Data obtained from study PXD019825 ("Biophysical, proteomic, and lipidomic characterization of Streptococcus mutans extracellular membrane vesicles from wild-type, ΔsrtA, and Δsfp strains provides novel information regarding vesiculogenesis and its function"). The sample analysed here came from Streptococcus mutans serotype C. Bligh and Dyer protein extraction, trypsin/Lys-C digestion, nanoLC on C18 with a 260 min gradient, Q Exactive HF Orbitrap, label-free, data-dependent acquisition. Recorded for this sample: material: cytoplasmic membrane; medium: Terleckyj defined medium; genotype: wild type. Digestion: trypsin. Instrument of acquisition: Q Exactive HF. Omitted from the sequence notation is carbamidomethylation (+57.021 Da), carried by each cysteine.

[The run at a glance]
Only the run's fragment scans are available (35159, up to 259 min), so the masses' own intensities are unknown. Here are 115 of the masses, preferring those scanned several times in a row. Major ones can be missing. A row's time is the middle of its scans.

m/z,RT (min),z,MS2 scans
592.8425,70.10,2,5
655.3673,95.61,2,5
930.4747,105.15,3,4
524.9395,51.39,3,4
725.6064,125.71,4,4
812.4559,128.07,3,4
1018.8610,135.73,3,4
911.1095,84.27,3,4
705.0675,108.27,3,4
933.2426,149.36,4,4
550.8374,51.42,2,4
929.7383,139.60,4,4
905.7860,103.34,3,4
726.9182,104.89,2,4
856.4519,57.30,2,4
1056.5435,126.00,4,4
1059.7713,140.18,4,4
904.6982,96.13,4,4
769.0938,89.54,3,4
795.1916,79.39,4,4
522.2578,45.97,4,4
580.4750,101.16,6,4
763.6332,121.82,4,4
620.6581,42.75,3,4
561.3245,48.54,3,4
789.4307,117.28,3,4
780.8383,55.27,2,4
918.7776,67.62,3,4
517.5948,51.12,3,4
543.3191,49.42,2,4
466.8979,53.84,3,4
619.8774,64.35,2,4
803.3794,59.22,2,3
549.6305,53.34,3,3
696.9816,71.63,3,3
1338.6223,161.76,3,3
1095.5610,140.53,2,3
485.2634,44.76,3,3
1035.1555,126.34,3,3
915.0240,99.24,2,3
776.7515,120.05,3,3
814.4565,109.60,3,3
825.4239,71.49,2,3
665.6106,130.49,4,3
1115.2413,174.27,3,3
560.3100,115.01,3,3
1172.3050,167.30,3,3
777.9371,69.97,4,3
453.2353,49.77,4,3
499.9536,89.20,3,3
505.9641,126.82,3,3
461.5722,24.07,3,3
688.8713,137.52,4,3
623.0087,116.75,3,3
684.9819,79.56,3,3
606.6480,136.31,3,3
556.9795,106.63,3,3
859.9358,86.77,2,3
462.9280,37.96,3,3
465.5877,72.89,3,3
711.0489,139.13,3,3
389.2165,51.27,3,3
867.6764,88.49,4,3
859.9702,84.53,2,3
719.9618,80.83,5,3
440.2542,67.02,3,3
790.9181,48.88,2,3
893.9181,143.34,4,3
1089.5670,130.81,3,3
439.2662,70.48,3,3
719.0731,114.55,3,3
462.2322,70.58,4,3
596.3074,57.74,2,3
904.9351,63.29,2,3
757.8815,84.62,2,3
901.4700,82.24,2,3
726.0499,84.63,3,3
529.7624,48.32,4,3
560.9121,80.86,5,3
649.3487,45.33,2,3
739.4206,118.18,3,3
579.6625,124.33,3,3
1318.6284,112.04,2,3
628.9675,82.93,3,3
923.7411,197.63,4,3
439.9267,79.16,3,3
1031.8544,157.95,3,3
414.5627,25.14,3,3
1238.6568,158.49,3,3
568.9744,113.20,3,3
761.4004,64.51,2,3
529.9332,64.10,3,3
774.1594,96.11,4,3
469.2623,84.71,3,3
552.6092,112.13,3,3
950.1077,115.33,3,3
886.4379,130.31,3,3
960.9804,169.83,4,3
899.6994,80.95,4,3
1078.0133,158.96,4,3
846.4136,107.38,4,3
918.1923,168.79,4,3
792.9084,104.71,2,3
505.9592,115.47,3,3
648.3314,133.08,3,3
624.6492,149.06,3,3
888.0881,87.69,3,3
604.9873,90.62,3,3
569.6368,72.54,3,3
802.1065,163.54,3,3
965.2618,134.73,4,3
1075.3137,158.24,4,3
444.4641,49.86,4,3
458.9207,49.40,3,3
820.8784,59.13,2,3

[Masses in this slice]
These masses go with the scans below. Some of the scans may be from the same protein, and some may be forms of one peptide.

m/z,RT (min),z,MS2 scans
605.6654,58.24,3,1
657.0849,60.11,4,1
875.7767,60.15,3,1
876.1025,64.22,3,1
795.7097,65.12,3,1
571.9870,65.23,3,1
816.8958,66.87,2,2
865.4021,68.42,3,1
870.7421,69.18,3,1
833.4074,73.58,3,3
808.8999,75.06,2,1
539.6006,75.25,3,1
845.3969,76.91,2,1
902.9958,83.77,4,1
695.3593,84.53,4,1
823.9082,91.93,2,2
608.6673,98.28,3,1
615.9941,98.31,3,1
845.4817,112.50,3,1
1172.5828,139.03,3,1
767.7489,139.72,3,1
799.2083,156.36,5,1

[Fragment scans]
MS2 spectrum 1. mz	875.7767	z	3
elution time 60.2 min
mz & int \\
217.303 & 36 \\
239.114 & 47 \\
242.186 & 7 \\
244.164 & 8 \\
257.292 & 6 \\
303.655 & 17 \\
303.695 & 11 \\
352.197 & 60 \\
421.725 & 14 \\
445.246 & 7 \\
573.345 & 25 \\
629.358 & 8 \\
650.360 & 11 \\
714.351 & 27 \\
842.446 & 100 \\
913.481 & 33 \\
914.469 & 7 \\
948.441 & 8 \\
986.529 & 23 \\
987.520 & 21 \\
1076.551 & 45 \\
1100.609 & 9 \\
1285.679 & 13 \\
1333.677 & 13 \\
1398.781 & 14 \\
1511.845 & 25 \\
Proposed sequence: IKVDDYQETSISGIYAPGDVNGRK (90%)
Protein: Dihydrolipoyl dehydrogenase (adhD, Q8DWD4)
Peak labels:
842.446 → y8
1076.551 → y10
913.481 → y9
573.345 → y5
421.725 → y8²⁺
1333.677 → y13
445.246 → IYAP internal
242.186 → b2

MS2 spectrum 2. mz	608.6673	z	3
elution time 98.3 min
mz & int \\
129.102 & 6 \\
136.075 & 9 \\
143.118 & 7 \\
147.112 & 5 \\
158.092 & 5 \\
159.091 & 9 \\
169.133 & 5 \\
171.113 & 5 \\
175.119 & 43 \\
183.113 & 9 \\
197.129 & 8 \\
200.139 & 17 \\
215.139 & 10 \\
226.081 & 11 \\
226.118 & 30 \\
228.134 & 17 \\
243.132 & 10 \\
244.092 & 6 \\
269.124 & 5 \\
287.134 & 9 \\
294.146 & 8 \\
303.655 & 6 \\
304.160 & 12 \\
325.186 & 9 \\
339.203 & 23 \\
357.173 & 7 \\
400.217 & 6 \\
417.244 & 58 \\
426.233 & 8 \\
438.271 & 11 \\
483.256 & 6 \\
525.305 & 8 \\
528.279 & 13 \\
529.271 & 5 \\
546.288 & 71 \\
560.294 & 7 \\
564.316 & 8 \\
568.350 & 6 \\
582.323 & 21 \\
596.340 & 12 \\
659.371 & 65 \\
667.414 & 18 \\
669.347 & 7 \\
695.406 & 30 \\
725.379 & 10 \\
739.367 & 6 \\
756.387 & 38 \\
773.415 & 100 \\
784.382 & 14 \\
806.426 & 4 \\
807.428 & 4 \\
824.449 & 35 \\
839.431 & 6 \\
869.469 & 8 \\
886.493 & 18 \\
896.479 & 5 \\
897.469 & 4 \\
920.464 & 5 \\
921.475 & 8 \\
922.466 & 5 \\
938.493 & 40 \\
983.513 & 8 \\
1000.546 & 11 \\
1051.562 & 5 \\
Proposed sequence: VPQLSGLENLNLELER (98%)
Protein: Dihydrolipoyl dehydrogenase (adhD, Q8DWD4)
Peak labels:
773.415 → y6
546.288 → y4
659.371 → y5
417.244 → y3
175.119 → y1
938.493 → b9
756.387 → y6-NH3
824.449 → b8
226.118 → PQ internal
695.406 → b7
339.203 → PQL internal
582.323 → b6
667.414 → a7
886.493 → y7
228.134 → NL internal
200.139 → NL-CO internal
528.279 → y4-H2O
596.340 → PQLSGL internal
304.160 → y2
226.081 → EN-H2O internal
438.271 → b4
1000.546 → y8
243.132 → LE internal
215.139 → LE-CO internal
325.186 → b3
287.134 → y2-NH3
426.233 → PQLS internal
869.469 → y7-NH3
564.316 → b6-H2O
197.129 → b2
921.475 → b9-NH3
525.305 → b5
983.513 → y8-NH3
143.118 → GL-CO internal
357.173 → LEN internal
400.217 → y3-NH3
483.256 → PQLSG internal
244.092 → EN internal
171.113 → GL internal
158.092 → y1-NH3
169.133 → a2
807.428 → b8-NH3

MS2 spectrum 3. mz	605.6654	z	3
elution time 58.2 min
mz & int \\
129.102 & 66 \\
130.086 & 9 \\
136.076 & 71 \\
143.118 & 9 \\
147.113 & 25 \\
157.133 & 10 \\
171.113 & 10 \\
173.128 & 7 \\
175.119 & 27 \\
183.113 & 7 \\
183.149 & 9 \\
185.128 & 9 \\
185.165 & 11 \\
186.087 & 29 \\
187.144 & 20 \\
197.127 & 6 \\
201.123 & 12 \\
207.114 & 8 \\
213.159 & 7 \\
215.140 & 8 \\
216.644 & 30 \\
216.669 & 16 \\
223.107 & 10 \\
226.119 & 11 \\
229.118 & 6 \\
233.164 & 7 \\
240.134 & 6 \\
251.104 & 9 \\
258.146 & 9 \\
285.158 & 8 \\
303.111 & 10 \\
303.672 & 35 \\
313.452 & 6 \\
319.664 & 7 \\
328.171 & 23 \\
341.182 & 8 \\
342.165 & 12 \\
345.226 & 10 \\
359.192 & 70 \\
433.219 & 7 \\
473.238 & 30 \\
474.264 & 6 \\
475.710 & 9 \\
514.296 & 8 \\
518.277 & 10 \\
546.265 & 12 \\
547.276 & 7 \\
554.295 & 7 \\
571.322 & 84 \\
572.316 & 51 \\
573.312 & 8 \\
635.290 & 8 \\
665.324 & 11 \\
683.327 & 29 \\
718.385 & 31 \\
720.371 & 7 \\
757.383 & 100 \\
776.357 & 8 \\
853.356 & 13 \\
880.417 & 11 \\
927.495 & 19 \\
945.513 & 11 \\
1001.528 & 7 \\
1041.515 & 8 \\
Proposed sequence: ANKVTIFNGLGQVNPDK (99%)
Protein: Dihydrolipoyl dehydrogenase (adhD, Q8DWD4)
Peak labels:
757.383 → y7
359.192 → y3
129.102 → y1-H2O
473.238 → y4
683.327 → y6-NH3
186.087 → b2
147.113 → y1
927.495 → y9
342.165 → y3-NH3
945.513 → b9
130.086 → y1-NH3
341.182 → y3-H2O
514.296 → b5
1041.515 → y10
285.158 → NGL internal
554.295 → y5-H2O

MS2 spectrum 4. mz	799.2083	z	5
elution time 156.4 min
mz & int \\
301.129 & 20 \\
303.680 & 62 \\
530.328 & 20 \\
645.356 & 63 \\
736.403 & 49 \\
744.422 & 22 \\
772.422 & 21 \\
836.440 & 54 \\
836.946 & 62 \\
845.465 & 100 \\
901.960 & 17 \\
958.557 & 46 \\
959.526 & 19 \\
Proposed sequence: YHEILGVHIIGPAAAEMINEASTIMENELTVDELLR (90%)
Protein: Dihydrolipoyl dehydrogenase (adhD, Q8DWD4)
Peak labels:
845.465 → y7
645.356 → y5
836.946 → b16²⁺ M+1
836.440 → b16²⁺
736.403 → b14²⁺
958.557 → y8
744.422 → y6
301.129 → b2
530.328 → y4
901.960 → b17²⁺

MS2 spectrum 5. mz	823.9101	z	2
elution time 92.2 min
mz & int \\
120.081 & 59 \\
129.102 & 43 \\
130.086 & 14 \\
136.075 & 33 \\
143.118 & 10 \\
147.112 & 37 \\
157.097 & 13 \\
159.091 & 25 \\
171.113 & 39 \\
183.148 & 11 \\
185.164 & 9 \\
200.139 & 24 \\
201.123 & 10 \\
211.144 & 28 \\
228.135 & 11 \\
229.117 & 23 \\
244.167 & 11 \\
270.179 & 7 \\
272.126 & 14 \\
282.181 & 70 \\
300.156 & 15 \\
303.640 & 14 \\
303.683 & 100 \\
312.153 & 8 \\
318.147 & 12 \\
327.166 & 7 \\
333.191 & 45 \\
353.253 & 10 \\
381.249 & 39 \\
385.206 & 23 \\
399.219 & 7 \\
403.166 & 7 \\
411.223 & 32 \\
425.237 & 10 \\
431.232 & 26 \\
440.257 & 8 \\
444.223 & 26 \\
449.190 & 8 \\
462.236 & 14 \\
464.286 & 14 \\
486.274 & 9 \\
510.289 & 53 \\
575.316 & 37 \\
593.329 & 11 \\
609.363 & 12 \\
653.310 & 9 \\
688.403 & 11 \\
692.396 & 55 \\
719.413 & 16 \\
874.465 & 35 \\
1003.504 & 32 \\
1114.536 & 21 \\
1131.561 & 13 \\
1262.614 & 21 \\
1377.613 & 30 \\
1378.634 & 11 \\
Proposed sequence: LGVDMQEGEIIEWK (99%)
Protein: Dihydrolipoyl dehydrogenase (adhD, Q8DWD4)
Peak labels:
333.191 → y2
129.102 → y1-H2O
171.113 → b2
575.316 → y4
147.112 → y1
874.465 → y7
1003.504 → y8
1377.613 → y11
444.223 → y3-H2O
159.091 → immonium W
385.206 → b4
1114.536 → y9-NH3
1262.614 → y10
300.156 → GEI internal
130.086 → y1-NH3
462.236 → y3
1131.561 → y9
688.403 → y5
143.118 → a2
270.179 → b3
403.166 → GVDM internal

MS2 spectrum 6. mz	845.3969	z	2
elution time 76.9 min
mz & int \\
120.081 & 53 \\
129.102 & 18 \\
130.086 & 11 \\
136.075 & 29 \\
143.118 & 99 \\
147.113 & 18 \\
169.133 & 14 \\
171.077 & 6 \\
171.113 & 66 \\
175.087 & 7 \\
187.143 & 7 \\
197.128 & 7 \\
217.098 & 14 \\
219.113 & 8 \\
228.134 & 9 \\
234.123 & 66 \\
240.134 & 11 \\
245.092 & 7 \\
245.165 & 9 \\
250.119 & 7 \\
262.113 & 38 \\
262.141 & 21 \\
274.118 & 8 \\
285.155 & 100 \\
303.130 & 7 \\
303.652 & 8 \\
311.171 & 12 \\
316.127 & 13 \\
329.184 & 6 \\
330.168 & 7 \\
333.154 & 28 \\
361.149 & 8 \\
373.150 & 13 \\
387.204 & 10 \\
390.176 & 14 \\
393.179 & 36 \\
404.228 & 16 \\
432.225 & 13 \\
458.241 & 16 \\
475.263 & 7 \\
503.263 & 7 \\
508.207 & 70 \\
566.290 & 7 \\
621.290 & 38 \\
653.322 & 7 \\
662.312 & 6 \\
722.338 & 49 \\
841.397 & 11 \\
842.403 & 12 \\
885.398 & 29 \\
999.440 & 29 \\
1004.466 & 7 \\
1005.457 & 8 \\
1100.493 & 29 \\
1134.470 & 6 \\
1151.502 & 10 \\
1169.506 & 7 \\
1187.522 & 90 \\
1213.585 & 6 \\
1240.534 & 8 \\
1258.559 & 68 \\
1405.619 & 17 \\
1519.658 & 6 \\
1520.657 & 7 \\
Proposed sequence: GINFASTNYTIDMDK (99%)
Protein: Dihydrolipoyl dehydrogenase (adhD, Q8DWD4)
Peak labels:
285.155 → b3
143.118 → a2
1187.522 → y10
508.207 → y4
1258.559 → y11
171.113 → b2
120.081 → immonium F
722.338 → y6
621.290 → y5
393.179 → y3
1100.493 → y9
885.398 → y7
999.440 → y8
136.075 → immonium Y
333.154 → NFA internal
262.141 → y2
147.113 → y1
129.102 → y1-H2O
1405.619 → y12
404.228 → a4
432.225 → b4
130.086 → y1-NH3
228.134 → IN internal
1240.534 → y11-H2O
219.113 → FA internal
1169.506 → y10-H2O
475.263 → a5
1520.657 → y13 M+1
303.130 → STN internal
503.263 → b5
1519.658 → y13

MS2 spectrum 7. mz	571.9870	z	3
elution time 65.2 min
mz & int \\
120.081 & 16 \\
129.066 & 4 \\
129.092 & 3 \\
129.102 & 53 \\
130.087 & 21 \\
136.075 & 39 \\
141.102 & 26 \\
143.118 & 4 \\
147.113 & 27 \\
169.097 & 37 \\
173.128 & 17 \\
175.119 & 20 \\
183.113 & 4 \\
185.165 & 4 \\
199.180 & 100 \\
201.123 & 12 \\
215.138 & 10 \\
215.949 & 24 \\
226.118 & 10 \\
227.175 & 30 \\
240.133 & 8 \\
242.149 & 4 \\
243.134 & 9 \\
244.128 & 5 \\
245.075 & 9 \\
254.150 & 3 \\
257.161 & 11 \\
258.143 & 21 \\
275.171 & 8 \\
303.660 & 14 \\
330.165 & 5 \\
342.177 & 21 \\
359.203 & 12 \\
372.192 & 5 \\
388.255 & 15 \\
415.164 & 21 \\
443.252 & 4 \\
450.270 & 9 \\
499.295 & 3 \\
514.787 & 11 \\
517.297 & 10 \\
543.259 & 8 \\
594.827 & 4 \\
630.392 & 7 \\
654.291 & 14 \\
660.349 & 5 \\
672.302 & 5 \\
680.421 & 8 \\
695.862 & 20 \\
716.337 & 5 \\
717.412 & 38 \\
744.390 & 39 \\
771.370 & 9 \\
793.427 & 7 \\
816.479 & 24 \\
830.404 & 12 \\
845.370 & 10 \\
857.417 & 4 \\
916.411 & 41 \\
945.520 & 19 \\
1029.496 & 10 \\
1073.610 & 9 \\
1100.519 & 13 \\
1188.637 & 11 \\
Proposed sequence: IIPAMDKEVSLELQK (99%)
Protein: Dihydrolipoyl dehydrogenase (adhD, Q8DWD4)
Peak labels:
199.180 → a2
129.102 → y1-H2O
744.390 → y13²⁺
717.412 → y6
169.097 → PA internal
227.175 → b2
147.113 → y1
141.102 → PA-CO internal
816.479 → y7
258.143 → y2-NH3
415.164 → PAMD internal
130.087 → y1-NH3
695.862 → y12²⁺
945.520 → y8
173.128 → SL-CO internal
388.255 → y3
201.123 → SL internal
1188.637 → y10
257.161 → y2-H2O
517.297 → y4
215.138 → LE-CO internal
243.134 → LE internal
1073.610 → y9
543.259 → PAMDK internal
275.171 → y2
672.302 → PAMDKE internal
244.128 → DK internal
330.165 → SLE internal
660.349 → y11²⁺
183.113 → SL-H2O internal
242.149 → LQ internal
594.827 → y10²⁺
443.252 → SLEL internal
499.295 → y4-H2O

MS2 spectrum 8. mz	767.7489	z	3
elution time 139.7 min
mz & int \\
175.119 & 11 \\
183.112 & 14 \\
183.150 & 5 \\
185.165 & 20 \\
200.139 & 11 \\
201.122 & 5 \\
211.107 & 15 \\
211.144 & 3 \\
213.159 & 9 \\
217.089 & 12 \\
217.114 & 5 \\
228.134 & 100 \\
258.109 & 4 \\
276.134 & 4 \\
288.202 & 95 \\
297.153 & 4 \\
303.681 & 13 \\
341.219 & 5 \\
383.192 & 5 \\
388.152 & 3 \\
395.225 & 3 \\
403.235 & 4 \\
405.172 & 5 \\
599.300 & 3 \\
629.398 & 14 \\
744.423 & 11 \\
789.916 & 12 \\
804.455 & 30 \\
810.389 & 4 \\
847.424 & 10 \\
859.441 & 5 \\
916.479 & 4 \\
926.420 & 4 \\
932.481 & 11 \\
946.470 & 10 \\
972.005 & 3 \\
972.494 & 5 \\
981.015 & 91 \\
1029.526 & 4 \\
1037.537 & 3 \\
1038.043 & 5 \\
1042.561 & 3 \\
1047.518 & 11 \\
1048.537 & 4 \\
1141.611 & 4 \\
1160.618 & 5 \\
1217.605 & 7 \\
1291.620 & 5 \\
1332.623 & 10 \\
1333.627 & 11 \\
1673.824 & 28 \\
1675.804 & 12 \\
Proposed sequence: INIPGIDSPLVLTSDDILDLR plus a sodium ion in place of a proton (+21.982 Da), site not determined (90%)
Protein: Dihydrolipoyl dehydrogenase (adhD, Q8DWD4)
Peak labels:
228.134 → b2
288.202 → y2
981.015 → y18²⁺
185.165 → LV-CO internal
211.107 → b2-NH3
629.398 → y5
200.139 → a2
1047.518 → y9
175.119 → y1
744.423 → y6
932.481 → y17²⁺
847.424 → y15²⁺
946.470 → y8
213.159 → LV internal
859.441 → y7
1160.618 → y10
1038.043 → y19²⁺ M+1
972.494 → y18-NH3²⁺
341.219 → b3
183.150 → IP-CO internal
405.172 → PGID(na) internal
403.235 → y3
1141.611 → b11
1029.526 → y9-H2O
1037.537 → y19²⁺
972.005 → y18-H2O²⁺
1042.561 → b10
211.144 → IP internal

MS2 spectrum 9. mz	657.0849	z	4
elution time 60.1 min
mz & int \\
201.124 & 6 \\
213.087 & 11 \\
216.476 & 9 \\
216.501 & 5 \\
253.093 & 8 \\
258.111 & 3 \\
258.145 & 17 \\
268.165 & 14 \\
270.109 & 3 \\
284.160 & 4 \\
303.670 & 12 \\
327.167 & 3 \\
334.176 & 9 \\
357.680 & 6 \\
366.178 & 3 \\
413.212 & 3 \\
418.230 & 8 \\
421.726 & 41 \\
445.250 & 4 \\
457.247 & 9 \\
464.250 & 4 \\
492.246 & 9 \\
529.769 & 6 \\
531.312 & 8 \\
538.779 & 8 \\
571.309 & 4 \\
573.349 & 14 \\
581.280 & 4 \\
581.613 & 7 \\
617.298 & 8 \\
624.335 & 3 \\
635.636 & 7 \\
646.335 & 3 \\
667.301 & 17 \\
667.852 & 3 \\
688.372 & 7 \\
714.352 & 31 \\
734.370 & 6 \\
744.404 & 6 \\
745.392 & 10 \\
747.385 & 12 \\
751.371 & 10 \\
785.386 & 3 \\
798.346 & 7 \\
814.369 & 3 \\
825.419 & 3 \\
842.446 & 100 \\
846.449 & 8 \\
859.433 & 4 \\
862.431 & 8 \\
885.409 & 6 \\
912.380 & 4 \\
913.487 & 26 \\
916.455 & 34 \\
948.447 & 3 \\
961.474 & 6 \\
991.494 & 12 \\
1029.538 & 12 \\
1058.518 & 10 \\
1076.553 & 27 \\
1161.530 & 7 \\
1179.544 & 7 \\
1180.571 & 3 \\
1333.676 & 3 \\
The same neutral mass as scan 1, at another charge and at about the same time. The peaks in common include scan 1's y5, y8, y8²⁺, y9, y10 and y13.
Proposed sequence: IKVDDYQETSISGIYAPGDVNGRK (90%)
Protein: Dihydrolipoyl dehydrogenase (adhD, Q8DWD4)
Peak labels:
842.446 → y8
421.726 → y8²⁺
1076.553 → y10
913.487 → y9
258.145 → ISG internal
573.349 → y5
745.392 → y7
334.176 → GIY internal
457.247 → y9²⁺
862.431 → b7
538.779 → y10²⁺
1161.530 → b10-H2O
688.372 → y6
1179.544 → b10
734.370 → b6
201.124 → SI internal
529.769 → y10-H2O²⁺
581.280 → b10-H2O²⁺
571.309 → b5
1333.676 → y13
270.109 → PGD internal
825.419 → y8-NH3
413.212 → y8-NH3²⁺

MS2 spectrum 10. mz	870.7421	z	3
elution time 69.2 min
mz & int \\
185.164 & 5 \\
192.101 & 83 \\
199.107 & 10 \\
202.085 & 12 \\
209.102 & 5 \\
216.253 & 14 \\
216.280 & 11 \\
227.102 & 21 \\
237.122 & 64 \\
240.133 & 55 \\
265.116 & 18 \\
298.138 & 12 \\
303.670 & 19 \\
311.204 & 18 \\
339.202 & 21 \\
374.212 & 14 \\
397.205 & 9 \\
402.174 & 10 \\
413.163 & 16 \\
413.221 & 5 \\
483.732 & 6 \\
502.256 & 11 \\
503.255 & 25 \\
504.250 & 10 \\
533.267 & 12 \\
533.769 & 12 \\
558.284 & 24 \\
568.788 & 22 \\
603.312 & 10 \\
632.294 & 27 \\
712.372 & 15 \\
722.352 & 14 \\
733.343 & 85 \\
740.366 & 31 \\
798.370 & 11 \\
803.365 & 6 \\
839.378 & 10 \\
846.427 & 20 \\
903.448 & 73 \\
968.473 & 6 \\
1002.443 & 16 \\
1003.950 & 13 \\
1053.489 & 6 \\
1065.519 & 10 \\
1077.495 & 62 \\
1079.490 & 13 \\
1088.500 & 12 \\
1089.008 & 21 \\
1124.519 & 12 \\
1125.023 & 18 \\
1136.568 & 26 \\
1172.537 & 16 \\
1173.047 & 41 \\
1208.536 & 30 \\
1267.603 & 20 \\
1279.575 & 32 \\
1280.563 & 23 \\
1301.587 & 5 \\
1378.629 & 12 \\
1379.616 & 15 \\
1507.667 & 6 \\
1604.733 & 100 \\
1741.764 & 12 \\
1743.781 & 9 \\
Proposed sequence: YTPAAVYTHPEVAM(ox)CGITEEQAR (90%)
Protein: Dihydrolipoyl dehydrogenase (adhD, Q8DWD4)
Peak labels:
733.343 → y6
903.448 → y8
237.122 → a2
240.133 → PAA internal
632.294 → y5
503.255 → y4
339.202 → PAAV internal
846.427 → y7
1125.023 → y20²⁺
265.116 → b2
374.212 → y3
402.174 → YTH internal
504.250 → b5
603.312 → b6
1743.781 → y15
397.205 → PEVA internal

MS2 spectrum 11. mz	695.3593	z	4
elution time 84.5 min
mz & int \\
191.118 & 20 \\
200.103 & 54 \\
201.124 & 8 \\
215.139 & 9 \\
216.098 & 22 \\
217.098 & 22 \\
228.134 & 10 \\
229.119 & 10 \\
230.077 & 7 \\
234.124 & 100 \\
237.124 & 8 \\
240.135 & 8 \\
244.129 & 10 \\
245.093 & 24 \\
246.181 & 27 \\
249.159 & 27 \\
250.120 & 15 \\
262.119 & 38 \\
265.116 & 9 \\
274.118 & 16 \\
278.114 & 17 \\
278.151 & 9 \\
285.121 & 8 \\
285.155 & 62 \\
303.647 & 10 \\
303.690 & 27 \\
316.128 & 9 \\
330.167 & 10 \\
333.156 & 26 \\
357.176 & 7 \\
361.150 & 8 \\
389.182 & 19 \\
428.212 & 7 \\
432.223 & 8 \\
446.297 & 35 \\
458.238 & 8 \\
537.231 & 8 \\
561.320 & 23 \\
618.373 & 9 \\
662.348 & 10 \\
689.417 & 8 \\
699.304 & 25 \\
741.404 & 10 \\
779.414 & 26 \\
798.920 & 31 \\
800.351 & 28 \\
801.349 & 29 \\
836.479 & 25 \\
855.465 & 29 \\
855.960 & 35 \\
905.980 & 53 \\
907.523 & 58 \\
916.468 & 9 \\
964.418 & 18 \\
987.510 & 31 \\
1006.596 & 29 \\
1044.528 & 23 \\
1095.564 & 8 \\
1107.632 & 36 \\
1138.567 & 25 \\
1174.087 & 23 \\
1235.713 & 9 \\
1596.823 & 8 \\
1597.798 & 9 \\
Against scan 6, the neutral mass is about 1088.63 Da heavier. Recurring here: scan 6's b3 and b4. Moved by the same mass: scan 6's y4 to 1596.823 (y14 here).
Proposed sequence: GINFASTNYTIDMDKTVAFKDTVVK (99%)
Protein: Dihydrolipoyl dehydrogenase (adhD, Q8DWD4)
Peak labels:
234.124 → NF-CO internal
285.155 → b3
907.523 → y8
905.980 → y16²⁺
262.119 → NF internal
1107.632 → y10
446.297 → y4
855.960 → y15²⁺ M+1
987.510 → y17²⁺
798.920 → y14²⁺
855.465 → y15²⁺
1006.596 → y9
246.181 → y2
333.156 → NFA internal
1138.567 → y20²⁺
836.479 → y7
1174.087 → y21²⁺
561.320 → y5
1044.528 → y18²⁺
216.098 → TN internal
278.114 → NY internal
250.120 → NY-CO internal
229.119 → ID internal
330.167 → TID internal
228.134 → IN internal
741.404 → y13²⁺
244.129 → DK internal
618.373 → y11²⁺
265.116 → YT internal
1235.713 → y11
215.139 → y4-NH3²⁺
1596.823 → y14
432.223 → b4
201.124 → TV internal
237.124 → YT-CO internal
689.417 → y6

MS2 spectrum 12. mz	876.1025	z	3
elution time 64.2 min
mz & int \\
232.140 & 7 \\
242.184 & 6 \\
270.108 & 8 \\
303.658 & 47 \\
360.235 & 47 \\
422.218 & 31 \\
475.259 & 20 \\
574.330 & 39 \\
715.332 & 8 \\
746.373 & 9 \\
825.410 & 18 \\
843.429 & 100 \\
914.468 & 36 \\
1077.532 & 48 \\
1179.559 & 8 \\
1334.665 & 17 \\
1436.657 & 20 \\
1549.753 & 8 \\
Relative to scan 9, the neutral mass is about 0.98 Da heavier. Shared peaks include that scan's b10. Moved by the same mass, divided by the ion's charge: scan 9's y5 to 574.330, y7 to 746.373, y8 to 843.429, y8²⁺ to 422.218, y9 to 914.468.
Proposed sequence: IKVDDYQETSISGIYAPGDVN(deam)GRK (90%)
Protein: Dihydrolipoyl dehydrogenase (adhD, Q8DWD4)
Peak labels:
843.429 → y8
1077.532 → y10
360.235 → y3
574.330 → y5
914.468 → y9
422.218 → y8²⁺
475.259 → y4
825.410 → y8-H2O
1334.665 → y13
746.373 → y7
270.108 → PGD internal
1549.753 → b14
1179.559 → b10
242.184 → b2

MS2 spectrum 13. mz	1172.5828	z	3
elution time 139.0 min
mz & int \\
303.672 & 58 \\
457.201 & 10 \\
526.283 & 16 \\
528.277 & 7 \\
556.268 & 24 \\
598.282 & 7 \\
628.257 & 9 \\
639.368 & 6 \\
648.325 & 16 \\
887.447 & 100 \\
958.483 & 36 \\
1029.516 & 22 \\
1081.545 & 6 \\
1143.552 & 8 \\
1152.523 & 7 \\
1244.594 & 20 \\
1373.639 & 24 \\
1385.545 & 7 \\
Proposed sequence: GN(deam)GQVVPVTEVIGYIGSAGETIETNAAPAASADDLK (75%); else GNGQ(deam)VVPVTEVIGYIGSAGETIETNAAPAASADDLK (5%)
Protein: Dihydrolipoyl dehydrogenase (adhD, Q8DWD4)
Peak labels (first sequence):
887.447 → y9
958.483 → y10
556.268 → b6
1373.639 → y14
1029.516 → y11
1244.594 → y13
526.283 → PVTEV internal
648.325 → y6
457.201 → b5
1143.552 → y12
528.277 → a6
639.368 → PVTEVI internal
1081.545 → b11

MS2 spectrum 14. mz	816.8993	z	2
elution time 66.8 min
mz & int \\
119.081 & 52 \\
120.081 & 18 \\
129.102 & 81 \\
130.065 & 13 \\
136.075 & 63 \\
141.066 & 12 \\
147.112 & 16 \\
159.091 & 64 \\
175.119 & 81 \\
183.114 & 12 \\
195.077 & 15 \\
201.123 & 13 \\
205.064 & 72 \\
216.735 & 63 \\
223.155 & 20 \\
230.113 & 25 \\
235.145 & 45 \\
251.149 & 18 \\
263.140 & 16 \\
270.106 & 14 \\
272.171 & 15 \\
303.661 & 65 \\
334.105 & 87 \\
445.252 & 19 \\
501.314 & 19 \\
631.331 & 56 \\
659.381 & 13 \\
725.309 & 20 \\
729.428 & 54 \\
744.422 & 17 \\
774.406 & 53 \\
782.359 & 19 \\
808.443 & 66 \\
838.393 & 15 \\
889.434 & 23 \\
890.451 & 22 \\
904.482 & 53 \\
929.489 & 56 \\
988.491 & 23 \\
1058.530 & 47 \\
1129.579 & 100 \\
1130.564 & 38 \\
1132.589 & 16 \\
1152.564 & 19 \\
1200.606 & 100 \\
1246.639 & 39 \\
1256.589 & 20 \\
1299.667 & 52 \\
Proposed sequence: M(ox)GEVAAENAIWGNVR (90%)
Protein: Dihydrolipoyl dehydrogenase (adhD, Q8DWD4)
Peak labels:
1129.579 → y10
1200.606 → y11
334.105 → b3
175.119 → y1
205.064 → b2
159.091 → immonium W
929.489 → y8
631.331 → y5
1299.667 → y12
1058.530 → y9
445.252 → y4
744.422 → y6
270.106 → b3-CH4SO
141.066 → b2-CH4SO
Further peaks fit a co-eluting peptide: RVVLTGYDVENIVR/2 at m/z 816.96, with y4 501.314, y6 729.428, b8 904.482, b11 1246.639

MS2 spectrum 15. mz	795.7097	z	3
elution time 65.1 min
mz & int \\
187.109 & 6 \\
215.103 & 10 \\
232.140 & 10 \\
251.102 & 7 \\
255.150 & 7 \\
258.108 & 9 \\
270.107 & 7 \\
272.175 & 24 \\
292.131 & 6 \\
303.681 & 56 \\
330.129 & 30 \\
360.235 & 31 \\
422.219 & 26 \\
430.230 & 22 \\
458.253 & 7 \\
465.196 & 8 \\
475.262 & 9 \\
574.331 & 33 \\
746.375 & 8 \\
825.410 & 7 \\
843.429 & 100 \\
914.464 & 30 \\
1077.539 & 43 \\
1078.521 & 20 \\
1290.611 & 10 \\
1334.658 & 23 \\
Compared with scan 12, this peptide measures about 241.18 Da lighter. Shared peaks include scan 12's y4, y5, y7, y8, y8²⁺, y9, y10 and y13.
Proposed sequence: VDDYQETSISGIYAPGDVN(deam)GRK (90%)
Protein: Dihydrolipoyl dehydrogenase (adhD, Q8DWD4)
Peak labels:
843.429 → y8
1077.539 → y10
574.331 → y5
360.235 → y3
914.464 → y9
330.129 → b3
422.219 → y8²⁺
1334.658 → y13
215.103 → b2
258.108 → QE internal
475.262 → y4
746.375 → y7
825.410 → y8-H2O
270.107 → PGD internal
292.131 → YQ internal
187.109 → a2

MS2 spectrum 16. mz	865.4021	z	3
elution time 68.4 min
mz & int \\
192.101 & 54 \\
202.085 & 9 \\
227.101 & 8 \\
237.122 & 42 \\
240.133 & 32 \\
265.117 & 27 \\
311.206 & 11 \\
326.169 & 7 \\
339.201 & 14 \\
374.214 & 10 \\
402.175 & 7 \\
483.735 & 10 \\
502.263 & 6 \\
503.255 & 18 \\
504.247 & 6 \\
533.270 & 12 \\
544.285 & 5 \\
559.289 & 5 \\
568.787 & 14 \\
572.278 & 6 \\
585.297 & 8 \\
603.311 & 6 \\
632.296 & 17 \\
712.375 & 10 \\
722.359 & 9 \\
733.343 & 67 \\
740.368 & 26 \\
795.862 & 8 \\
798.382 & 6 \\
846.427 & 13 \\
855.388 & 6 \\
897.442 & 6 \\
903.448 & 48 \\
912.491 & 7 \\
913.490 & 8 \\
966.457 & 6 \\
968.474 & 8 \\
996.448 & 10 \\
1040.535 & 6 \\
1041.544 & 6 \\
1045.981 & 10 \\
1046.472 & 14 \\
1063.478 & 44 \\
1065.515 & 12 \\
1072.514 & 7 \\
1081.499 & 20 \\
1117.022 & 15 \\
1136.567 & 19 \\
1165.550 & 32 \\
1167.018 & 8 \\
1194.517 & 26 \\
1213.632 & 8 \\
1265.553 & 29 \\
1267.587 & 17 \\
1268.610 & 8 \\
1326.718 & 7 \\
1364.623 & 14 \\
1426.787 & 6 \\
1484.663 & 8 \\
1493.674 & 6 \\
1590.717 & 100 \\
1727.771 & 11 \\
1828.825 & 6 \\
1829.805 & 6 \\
Against scan 10, this peptide measures about 16.02 Da lighter. The peaks in common include scan 10's b5, b6, y3, y4, y5, y6, y7 and y8. Moved by the same mass, divided by the ion's charge: scan 10's y15 to 1727.771, y20²⁺ to 1117.022.
Proposed sequence: YTPAAVYTHPEVAMCGITEEQAR (99%)
Protein: Dihydrolipoyl dehydrogenase (adhD, Q8DWD4)
Peak labels:
1590.717 → y14
733.343 → y6
903.448 → y8
1063.478 → y9
237.122 → a2
1165.550 → y21²⁺
240.133 → PAA internal
1265.553 → y11
265.117 → b2
1194.517 → y10
1081.499 → y19²⁺
503.255 → y4
632.296 → y5
1117.022 → y20²⁺
1364.623 → y12
1046.472 → b19²⁺
339.201 → PAAV internal
846.427 → y7
1727.771 → y15
996.448 → y17²⁺
1045.981 → y18²⁺
374.214 → y3
227.101 → PE internal
585.297 → b6-H2O
795.862 → y14²⁺
402.175 → YTH internal
326.169 → PEV internal
502.263 → PAAVY internal
603.311 → b6
504.247 → b5
1493.674 → y13
1828.825 → y16
855.388 → y15-H2O²⁺

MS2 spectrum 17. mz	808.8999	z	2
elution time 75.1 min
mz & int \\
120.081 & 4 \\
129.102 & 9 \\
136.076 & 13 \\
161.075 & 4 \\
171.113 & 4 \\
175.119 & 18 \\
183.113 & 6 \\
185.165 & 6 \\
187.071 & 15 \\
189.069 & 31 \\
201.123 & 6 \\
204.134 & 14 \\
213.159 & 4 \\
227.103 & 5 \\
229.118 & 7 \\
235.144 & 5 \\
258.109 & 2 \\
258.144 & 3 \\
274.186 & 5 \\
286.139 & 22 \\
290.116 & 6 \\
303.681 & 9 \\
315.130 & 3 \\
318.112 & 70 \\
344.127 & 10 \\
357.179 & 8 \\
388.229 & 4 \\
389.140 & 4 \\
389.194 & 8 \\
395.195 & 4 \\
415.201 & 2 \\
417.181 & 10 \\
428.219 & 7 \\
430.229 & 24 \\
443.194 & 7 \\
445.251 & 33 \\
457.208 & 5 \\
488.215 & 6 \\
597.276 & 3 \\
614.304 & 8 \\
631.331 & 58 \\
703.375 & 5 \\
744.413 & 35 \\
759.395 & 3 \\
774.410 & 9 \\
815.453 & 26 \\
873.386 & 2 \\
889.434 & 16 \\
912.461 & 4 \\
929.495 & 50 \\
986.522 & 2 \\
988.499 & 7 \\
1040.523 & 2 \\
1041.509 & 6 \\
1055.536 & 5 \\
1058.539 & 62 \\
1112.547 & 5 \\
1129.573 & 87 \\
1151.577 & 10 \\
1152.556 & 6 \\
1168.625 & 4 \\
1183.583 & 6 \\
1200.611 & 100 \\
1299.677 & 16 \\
Compared with scan 14, the neutral mass is about 16.00 Da lighter. The peaks in common include scan 14's y4, y5, y6, y8, y9, y10, y11 and y12. Shifted by that mass: that scan's b2 to 189.069, b3 to 318.112.
Proposed sequence: MGEVAAENAIWGNVR (99%)
Protein: Dihydrolipoyl dehydrogenase (adhD, Q8DWD4)
Peak labels:
1200.611 → y11
1129.573 → y10
318.112 → b3
1058.539 → y9
631.331 → y5
929.495 → y8
744.413 → y6
445.251 → y4
189.069 → b2
815.453 → y7
286.139 → GEV internal
175.119 → y1
1299.677 → y12
187.071 → GE internal
417.181 → b4
357.179 → GEVA internal
614.304 → y5-NH3
229.118 → EV internal
428.219 → y4-NH3
488.215 → b5
290.116 → a3
201.123 → EV-CO internal
1183.583 → y11-NH3
1041.509 → y9-NH3
274.186 → y2
1112.547 → y10-NH3
171.113 → VA internal
912.461 → y8-NH3
388.229 → y3
161.075 → a2
315.130 → AEN internal
873.386 → b9
1040.523 → y9-H2O

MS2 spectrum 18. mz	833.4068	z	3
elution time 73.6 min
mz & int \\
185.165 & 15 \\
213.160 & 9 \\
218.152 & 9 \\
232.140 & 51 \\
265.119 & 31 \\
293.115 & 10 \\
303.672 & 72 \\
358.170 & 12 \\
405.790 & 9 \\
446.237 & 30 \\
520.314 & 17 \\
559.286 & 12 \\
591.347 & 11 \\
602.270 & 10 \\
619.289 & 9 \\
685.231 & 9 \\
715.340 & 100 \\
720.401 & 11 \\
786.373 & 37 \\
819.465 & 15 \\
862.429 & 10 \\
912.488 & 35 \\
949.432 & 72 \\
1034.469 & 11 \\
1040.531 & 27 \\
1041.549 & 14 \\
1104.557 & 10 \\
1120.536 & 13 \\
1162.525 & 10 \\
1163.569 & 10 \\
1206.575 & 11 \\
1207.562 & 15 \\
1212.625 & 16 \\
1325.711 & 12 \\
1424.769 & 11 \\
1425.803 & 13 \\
Compared with scan 12, the neutral mass is about 128.09 Da lighter. Moved by the same mass, divided by the ion's charge: scan 12's y3 to 232.140 (y2 here), y5 to 446.237 (y4 here), y8 to 715.340 (y7 here), y8²⁺ to 358.170 (y7²⁺ here), y9 to 786.373 (y8 here).
Proposed sequence: IKVDDYQETSISGIYAPGDVN(deam)GR (90%)
Protein: Dihydrolipoyl dehydrogenase (adhD, Q8DWD4)
Peak labels:
715.340 → y7
949.432 → y9
232.140 → y2
786.373 → y8
446.237 → y4
358.170 → y7²⁺
1206.575 → y12
1162.525 → b10-NH3
862.429 → b7

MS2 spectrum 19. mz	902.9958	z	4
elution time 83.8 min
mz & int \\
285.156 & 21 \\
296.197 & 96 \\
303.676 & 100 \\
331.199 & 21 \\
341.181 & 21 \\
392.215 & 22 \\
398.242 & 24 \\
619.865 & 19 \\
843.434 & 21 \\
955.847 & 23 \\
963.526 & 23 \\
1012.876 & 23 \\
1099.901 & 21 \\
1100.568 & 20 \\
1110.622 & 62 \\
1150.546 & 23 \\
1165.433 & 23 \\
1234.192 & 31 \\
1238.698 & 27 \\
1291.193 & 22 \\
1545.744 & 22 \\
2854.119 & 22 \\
Proposed sequence: VTIFNGLGQVNPDKTVTVGSETIKGHNIILATGSK (60%)
Protein: Dihydrolipoyl dehydrogenase (adhD, Q8DWD4), if the peptide is right
Peak labels:
296.197 → b3-H2O
1110.622 → y11
1238.698 → y12
963.526 → y19²⁺
392.215 → y4
285.156 → NGL internal
341.181 → PDK internal
619.865 → y12²⁺

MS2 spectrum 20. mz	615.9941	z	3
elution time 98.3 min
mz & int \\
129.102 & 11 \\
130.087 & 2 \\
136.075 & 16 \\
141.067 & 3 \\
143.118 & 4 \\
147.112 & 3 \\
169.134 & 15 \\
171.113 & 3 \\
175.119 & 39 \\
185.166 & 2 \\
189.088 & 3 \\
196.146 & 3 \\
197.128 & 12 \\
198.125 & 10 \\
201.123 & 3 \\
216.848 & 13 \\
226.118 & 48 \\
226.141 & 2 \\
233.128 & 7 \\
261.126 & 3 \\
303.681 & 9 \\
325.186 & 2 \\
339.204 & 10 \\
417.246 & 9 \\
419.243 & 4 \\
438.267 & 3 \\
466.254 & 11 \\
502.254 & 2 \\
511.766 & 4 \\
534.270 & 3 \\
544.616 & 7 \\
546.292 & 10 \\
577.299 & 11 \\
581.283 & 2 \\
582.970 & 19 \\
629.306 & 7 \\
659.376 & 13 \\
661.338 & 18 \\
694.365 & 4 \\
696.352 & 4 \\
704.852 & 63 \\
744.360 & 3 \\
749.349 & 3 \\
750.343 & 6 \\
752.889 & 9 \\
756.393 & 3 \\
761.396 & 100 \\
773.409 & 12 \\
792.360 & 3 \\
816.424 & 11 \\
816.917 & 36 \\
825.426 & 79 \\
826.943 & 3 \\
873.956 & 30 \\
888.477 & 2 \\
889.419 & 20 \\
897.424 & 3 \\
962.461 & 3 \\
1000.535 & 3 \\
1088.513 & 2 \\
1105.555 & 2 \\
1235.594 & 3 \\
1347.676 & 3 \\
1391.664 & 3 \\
Compared with scan 2, the neutral mass is about 21.98 Da heavier. The peaks in common include that scan's b3, b4, y1, y3, y4, y5, y6 and y8.
Proposed sequence: VPQLSGLENLNLELER with a sodium ion in place of a proton (+21.982 Da) (unlocalised) (90%)
Protein: Dihydrolipoyl dehydrogenase (adhD, Q8DWD4)
Peak labels:
761.396 → y13²⁺
825.426 → y14²⁺
704.852 → y12²⁺
226.118 → PQ internal
175.119 → y1
816.917 → y14-NH3²⁺
873.956 → y15²⁺
582.970 → y15³⁺
661.338 → y11²⁺
169.134 → a2
659.376 → y5
197.128 → b2
773.409 → y6
816.424 → y14-H2O²⁺
198.125 → PQ-CO internal
339.204 → PQL internal
546.292 → y4
752.889 → y13-NH3²⁺
417.246 → y3
143.118 → GL-CO internal
696.352 → y12-NH3²⁺
201.123 → LS internal
756.393 → y6-NH3
1000.535 → y8
171.113 → GL internal
438.267 → b4
1391.664 → y12-NH3
325.186 → b3

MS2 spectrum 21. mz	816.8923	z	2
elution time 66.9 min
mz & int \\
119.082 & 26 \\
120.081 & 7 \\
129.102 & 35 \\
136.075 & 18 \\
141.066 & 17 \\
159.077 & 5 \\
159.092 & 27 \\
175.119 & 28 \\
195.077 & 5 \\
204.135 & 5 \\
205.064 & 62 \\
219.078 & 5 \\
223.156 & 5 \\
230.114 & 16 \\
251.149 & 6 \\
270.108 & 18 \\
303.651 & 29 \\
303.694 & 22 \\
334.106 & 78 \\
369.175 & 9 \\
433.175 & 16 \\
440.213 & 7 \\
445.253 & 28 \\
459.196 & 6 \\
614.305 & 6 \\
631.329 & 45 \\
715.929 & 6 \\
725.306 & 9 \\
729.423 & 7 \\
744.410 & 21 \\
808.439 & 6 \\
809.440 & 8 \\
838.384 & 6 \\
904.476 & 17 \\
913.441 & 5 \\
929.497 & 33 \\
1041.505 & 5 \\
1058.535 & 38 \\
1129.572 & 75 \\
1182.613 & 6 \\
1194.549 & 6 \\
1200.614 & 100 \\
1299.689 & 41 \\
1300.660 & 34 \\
Same precursor as scan 14 and at about the same time. Recurring here: that scan's y4, y5, y6, y8, y9, y10, y11 and y12.
Proposed sequence: M(ox)GEVAAENAIWGNVR (99%)
Protein: Dihydrolipoyl dehydrogenase (adhD, Q8DWD4)
Peak labels:
1200.614 → y11
334.106 → b3
1129.572 → y10
205.064 → b2
631.329 → y5
1299.689 → y12
1058.535 → y9
929.497 → y8
445.253 → y4
175.119 → y1
159.092 → immonium W
744.410 → y6
270.108 → b3-CH4SO
141.066 → b2-CH4SO
433.175 → b4
369.175 → b4-CH4SO
440.213 → b5-CH4SO
614.305 → y5-NH3
1182.613 → y11-H2O
1041.505 → y9-NH3

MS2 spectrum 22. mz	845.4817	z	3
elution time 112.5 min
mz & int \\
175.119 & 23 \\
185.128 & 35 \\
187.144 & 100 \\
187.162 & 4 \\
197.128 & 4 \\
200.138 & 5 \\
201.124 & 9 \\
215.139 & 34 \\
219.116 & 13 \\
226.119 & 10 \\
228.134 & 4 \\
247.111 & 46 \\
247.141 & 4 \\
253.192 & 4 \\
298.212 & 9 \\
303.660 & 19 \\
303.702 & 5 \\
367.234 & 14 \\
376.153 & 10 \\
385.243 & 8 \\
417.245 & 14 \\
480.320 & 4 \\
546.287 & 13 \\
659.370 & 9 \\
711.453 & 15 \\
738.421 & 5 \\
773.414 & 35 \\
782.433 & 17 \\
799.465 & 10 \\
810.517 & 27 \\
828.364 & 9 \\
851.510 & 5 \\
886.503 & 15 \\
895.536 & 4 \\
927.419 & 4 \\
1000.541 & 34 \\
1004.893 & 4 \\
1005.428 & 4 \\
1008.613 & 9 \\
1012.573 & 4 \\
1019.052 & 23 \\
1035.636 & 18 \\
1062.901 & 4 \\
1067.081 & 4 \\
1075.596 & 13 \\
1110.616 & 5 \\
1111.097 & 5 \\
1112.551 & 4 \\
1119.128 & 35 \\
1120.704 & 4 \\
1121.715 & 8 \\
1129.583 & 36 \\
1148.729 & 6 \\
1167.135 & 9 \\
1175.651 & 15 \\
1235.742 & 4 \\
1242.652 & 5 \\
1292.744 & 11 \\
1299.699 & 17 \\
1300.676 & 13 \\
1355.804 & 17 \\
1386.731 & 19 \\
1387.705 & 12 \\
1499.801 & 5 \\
Relative to scan 2, the neutral mass is about 710.44 Da heavier. Shared peaks include scan 2's y1, y3, y4, y5, y6, y7 and y8. Moved by the same mass: that scan's b3 to 1035.636 (b10 here), b4 to 1148.729 (b11 here), b5 to 1235.742 (b12 here).
Proposed sequence: ALLSIGRVPQLSGLENLNLELER (99%)
Protein: Dihydrolipoyl dehydrogenase (adhD, Q8DWD4)
Peak labels:
1129.583 → y9
1119.128 → y20²⁺
185.128 → b2
773.414 → y6
1000.541 → y8
810.517 → b8
175.119 → y1
1019.052 → y18²⁺
1386.731 → y12
1035.636 → b10
1299.699 → y11
711.453 → b7
886.503 → y7
1175.651 → y21²⁺
417.245 → y3
367.234 → b4-H2O
546.287 → y4
1075.596 → y19²⁺
226.119 → PQ internal
201.124 → LS internal
1167.135 → y21-NH3²⁺
298.212 → b3
659.370 → y5
385.243 → b4
1148.729 → b11
200.138 → NL-CO internal
1499.801 → y13
1242.652 → y10
1110.616 → y20-NH3²⁺
480.320 → b5-H2O
1235.742 → b12
228.134 → NL internal
1067.081 → y19-NH3²⁺
1112.551 → y9-NH3
197.128 → VP internal

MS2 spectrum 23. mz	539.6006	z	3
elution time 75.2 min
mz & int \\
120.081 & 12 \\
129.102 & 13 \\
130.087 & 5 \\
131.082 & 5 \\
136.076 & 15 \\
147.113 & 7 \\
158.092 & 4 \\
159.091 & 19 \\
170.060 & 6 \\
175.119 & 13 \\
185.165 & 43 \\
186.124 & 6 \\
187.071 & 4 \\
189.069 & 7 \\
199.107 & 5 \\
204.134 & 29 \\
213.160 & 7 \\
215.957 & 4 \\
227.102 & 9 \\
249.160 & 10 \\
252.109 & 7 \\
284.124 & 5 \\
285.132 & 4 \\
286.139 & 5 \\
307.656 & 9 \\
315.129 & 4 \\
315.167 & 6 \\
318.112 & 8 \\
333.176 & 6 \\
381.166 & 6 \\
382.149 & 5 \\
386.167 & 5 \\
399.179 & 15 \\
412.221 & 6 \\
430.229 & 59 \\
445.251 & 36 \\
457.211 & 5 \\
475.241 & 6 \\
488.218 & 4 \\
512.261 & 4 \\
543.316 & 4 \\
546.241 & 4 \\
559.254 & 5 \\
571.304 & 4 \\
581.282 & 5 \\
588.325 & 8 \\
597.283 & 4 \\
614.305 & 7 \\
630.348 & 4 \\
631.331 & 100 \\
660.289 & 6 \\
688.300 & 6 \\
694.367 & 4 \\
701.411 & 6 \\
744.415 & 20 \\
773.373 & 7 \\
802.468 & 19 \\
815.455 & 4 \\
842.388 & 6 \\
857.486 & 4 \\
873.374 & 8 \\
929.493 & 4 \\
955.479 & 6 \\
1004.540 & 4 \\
Same neutral mass as scan 17, in a different charge state and at about the same time. Recurring here: that scan's b5, b9, y1, y4, y5, y6, y7 and y8.
Proposed sequence: MGEVAAENAIWGNVR (99%)
Protein: Dihydrolipoyl dehydrogenase (adhD, Q8DWD4)
Peak labels:
631.331 → y5
445.251 → y4
744.415 → y6
159.091 → immonium W
175.119 → y1
307.656 → y5-NH3²⁺
318.112 → b3
873.374 → b9
614.305 → y5-NH3
189.069 → b2
688.300 → b7
386.167 → AAEN internal
286.139 → GEV internal
559.254 → b6
815.455 → y7
488.218 → b5
929.493 → y8
315.129 → AEN internal
158.092 → y1-NH3
Further peaks fit a co-eluting peptide: VIFNHFNLSIPEGK/3 at m/z 538.96, with y1 147.113, y2 204.134, b2 213.160, y3 333.176, y4 430.229, y5 543.316, y6 630.348, y9 1004.540

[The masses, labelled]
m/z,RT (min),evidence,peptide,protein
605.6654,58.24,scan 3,ANKVTIFNGLGQVNPDK,adhD
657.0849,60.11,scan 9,IKVDDYQETSISGIYAPGDVNGRK,adhD
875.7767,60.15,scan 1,IKVDDYQETSISGIYAPGDVNGRK,adhD
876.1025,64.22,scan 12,IKVDDYQETSISGIYAPGDVN(deam)GRK,adhD
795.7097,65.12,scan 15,VDDYQETSISGIYAPGDVN(deam)GRK,adhD
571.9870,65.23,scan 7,IIPAMDKEVSLELQK,adhD
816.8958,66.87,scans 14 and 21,M(ox)GEVAAENAIWGNVR,adhD
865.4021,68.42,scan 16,YTPAAVYTHPEVAMCGITEEQAR,adhD
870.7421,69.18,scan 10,YTPAAVYTHPEVAM(ox)CGITEEQAR,adhD
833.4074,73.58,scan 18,IKVDDYQETSISGIYAPGDVN(deam)GR,adhD
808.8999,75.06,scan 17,MGEVAAENAIWGNVR,adhD
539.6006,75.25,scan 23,MGEVAAENAIWGNVR,adhD
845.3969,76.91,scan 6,GINFASTNYTIDMDK,adhD
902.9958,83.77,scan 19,VTIFNGLGQVNPDKTVTVGSETIKGHNIILATGSK (uncertain),"adhD, if the peptide is right"
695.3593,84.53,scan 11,GINFASTNYTIDMDKTVAFKDTVVK,adhD
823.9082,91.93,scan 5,LGVDMQEGEIIEWK,adhD
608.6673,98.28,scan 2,VPQLSGLENLNLELER,adhD
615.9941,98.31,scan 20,VPQLSGLENLNLELER + a sodium ion in place of a proton (+21.982 Da) (site open),adhD
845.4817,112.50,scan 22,ALLSIGRVPQLSGLENLNLELER,adhD
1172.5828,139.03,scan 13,GN(deam)GQVVPVTEVIGYIGSAGETIETNAAPAASADDLK (site uncertain),adhD
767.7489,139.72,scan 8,"INIPGIDSPLVLTSDDILDLR and a sodium ion in place of a proton (+21.982 Da), position not fixed by the fragments",adhD
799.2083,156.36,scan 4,YHEILGVHIIGPAAAEMINEASTIMENELTVDELLR,adhD

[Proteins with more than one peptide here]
- Scans 1, 2, 3, 4, 5, 6, 7, 8, 9, 10, 11, 12, 13, 14, 15, 16, 17, 18, 20, 21, 22 and 23: 15 peptides of Dihydrolipoyl dehydrogenase (adhD, Q8DWD4). These scans cover residues 10-23, 62-97, 190-214, 226-242, 267-287, 325-339, 379-401, 404-427, 436-450, 456-478 and 515-550 of its 581 residues. Scan 19 may belong here too.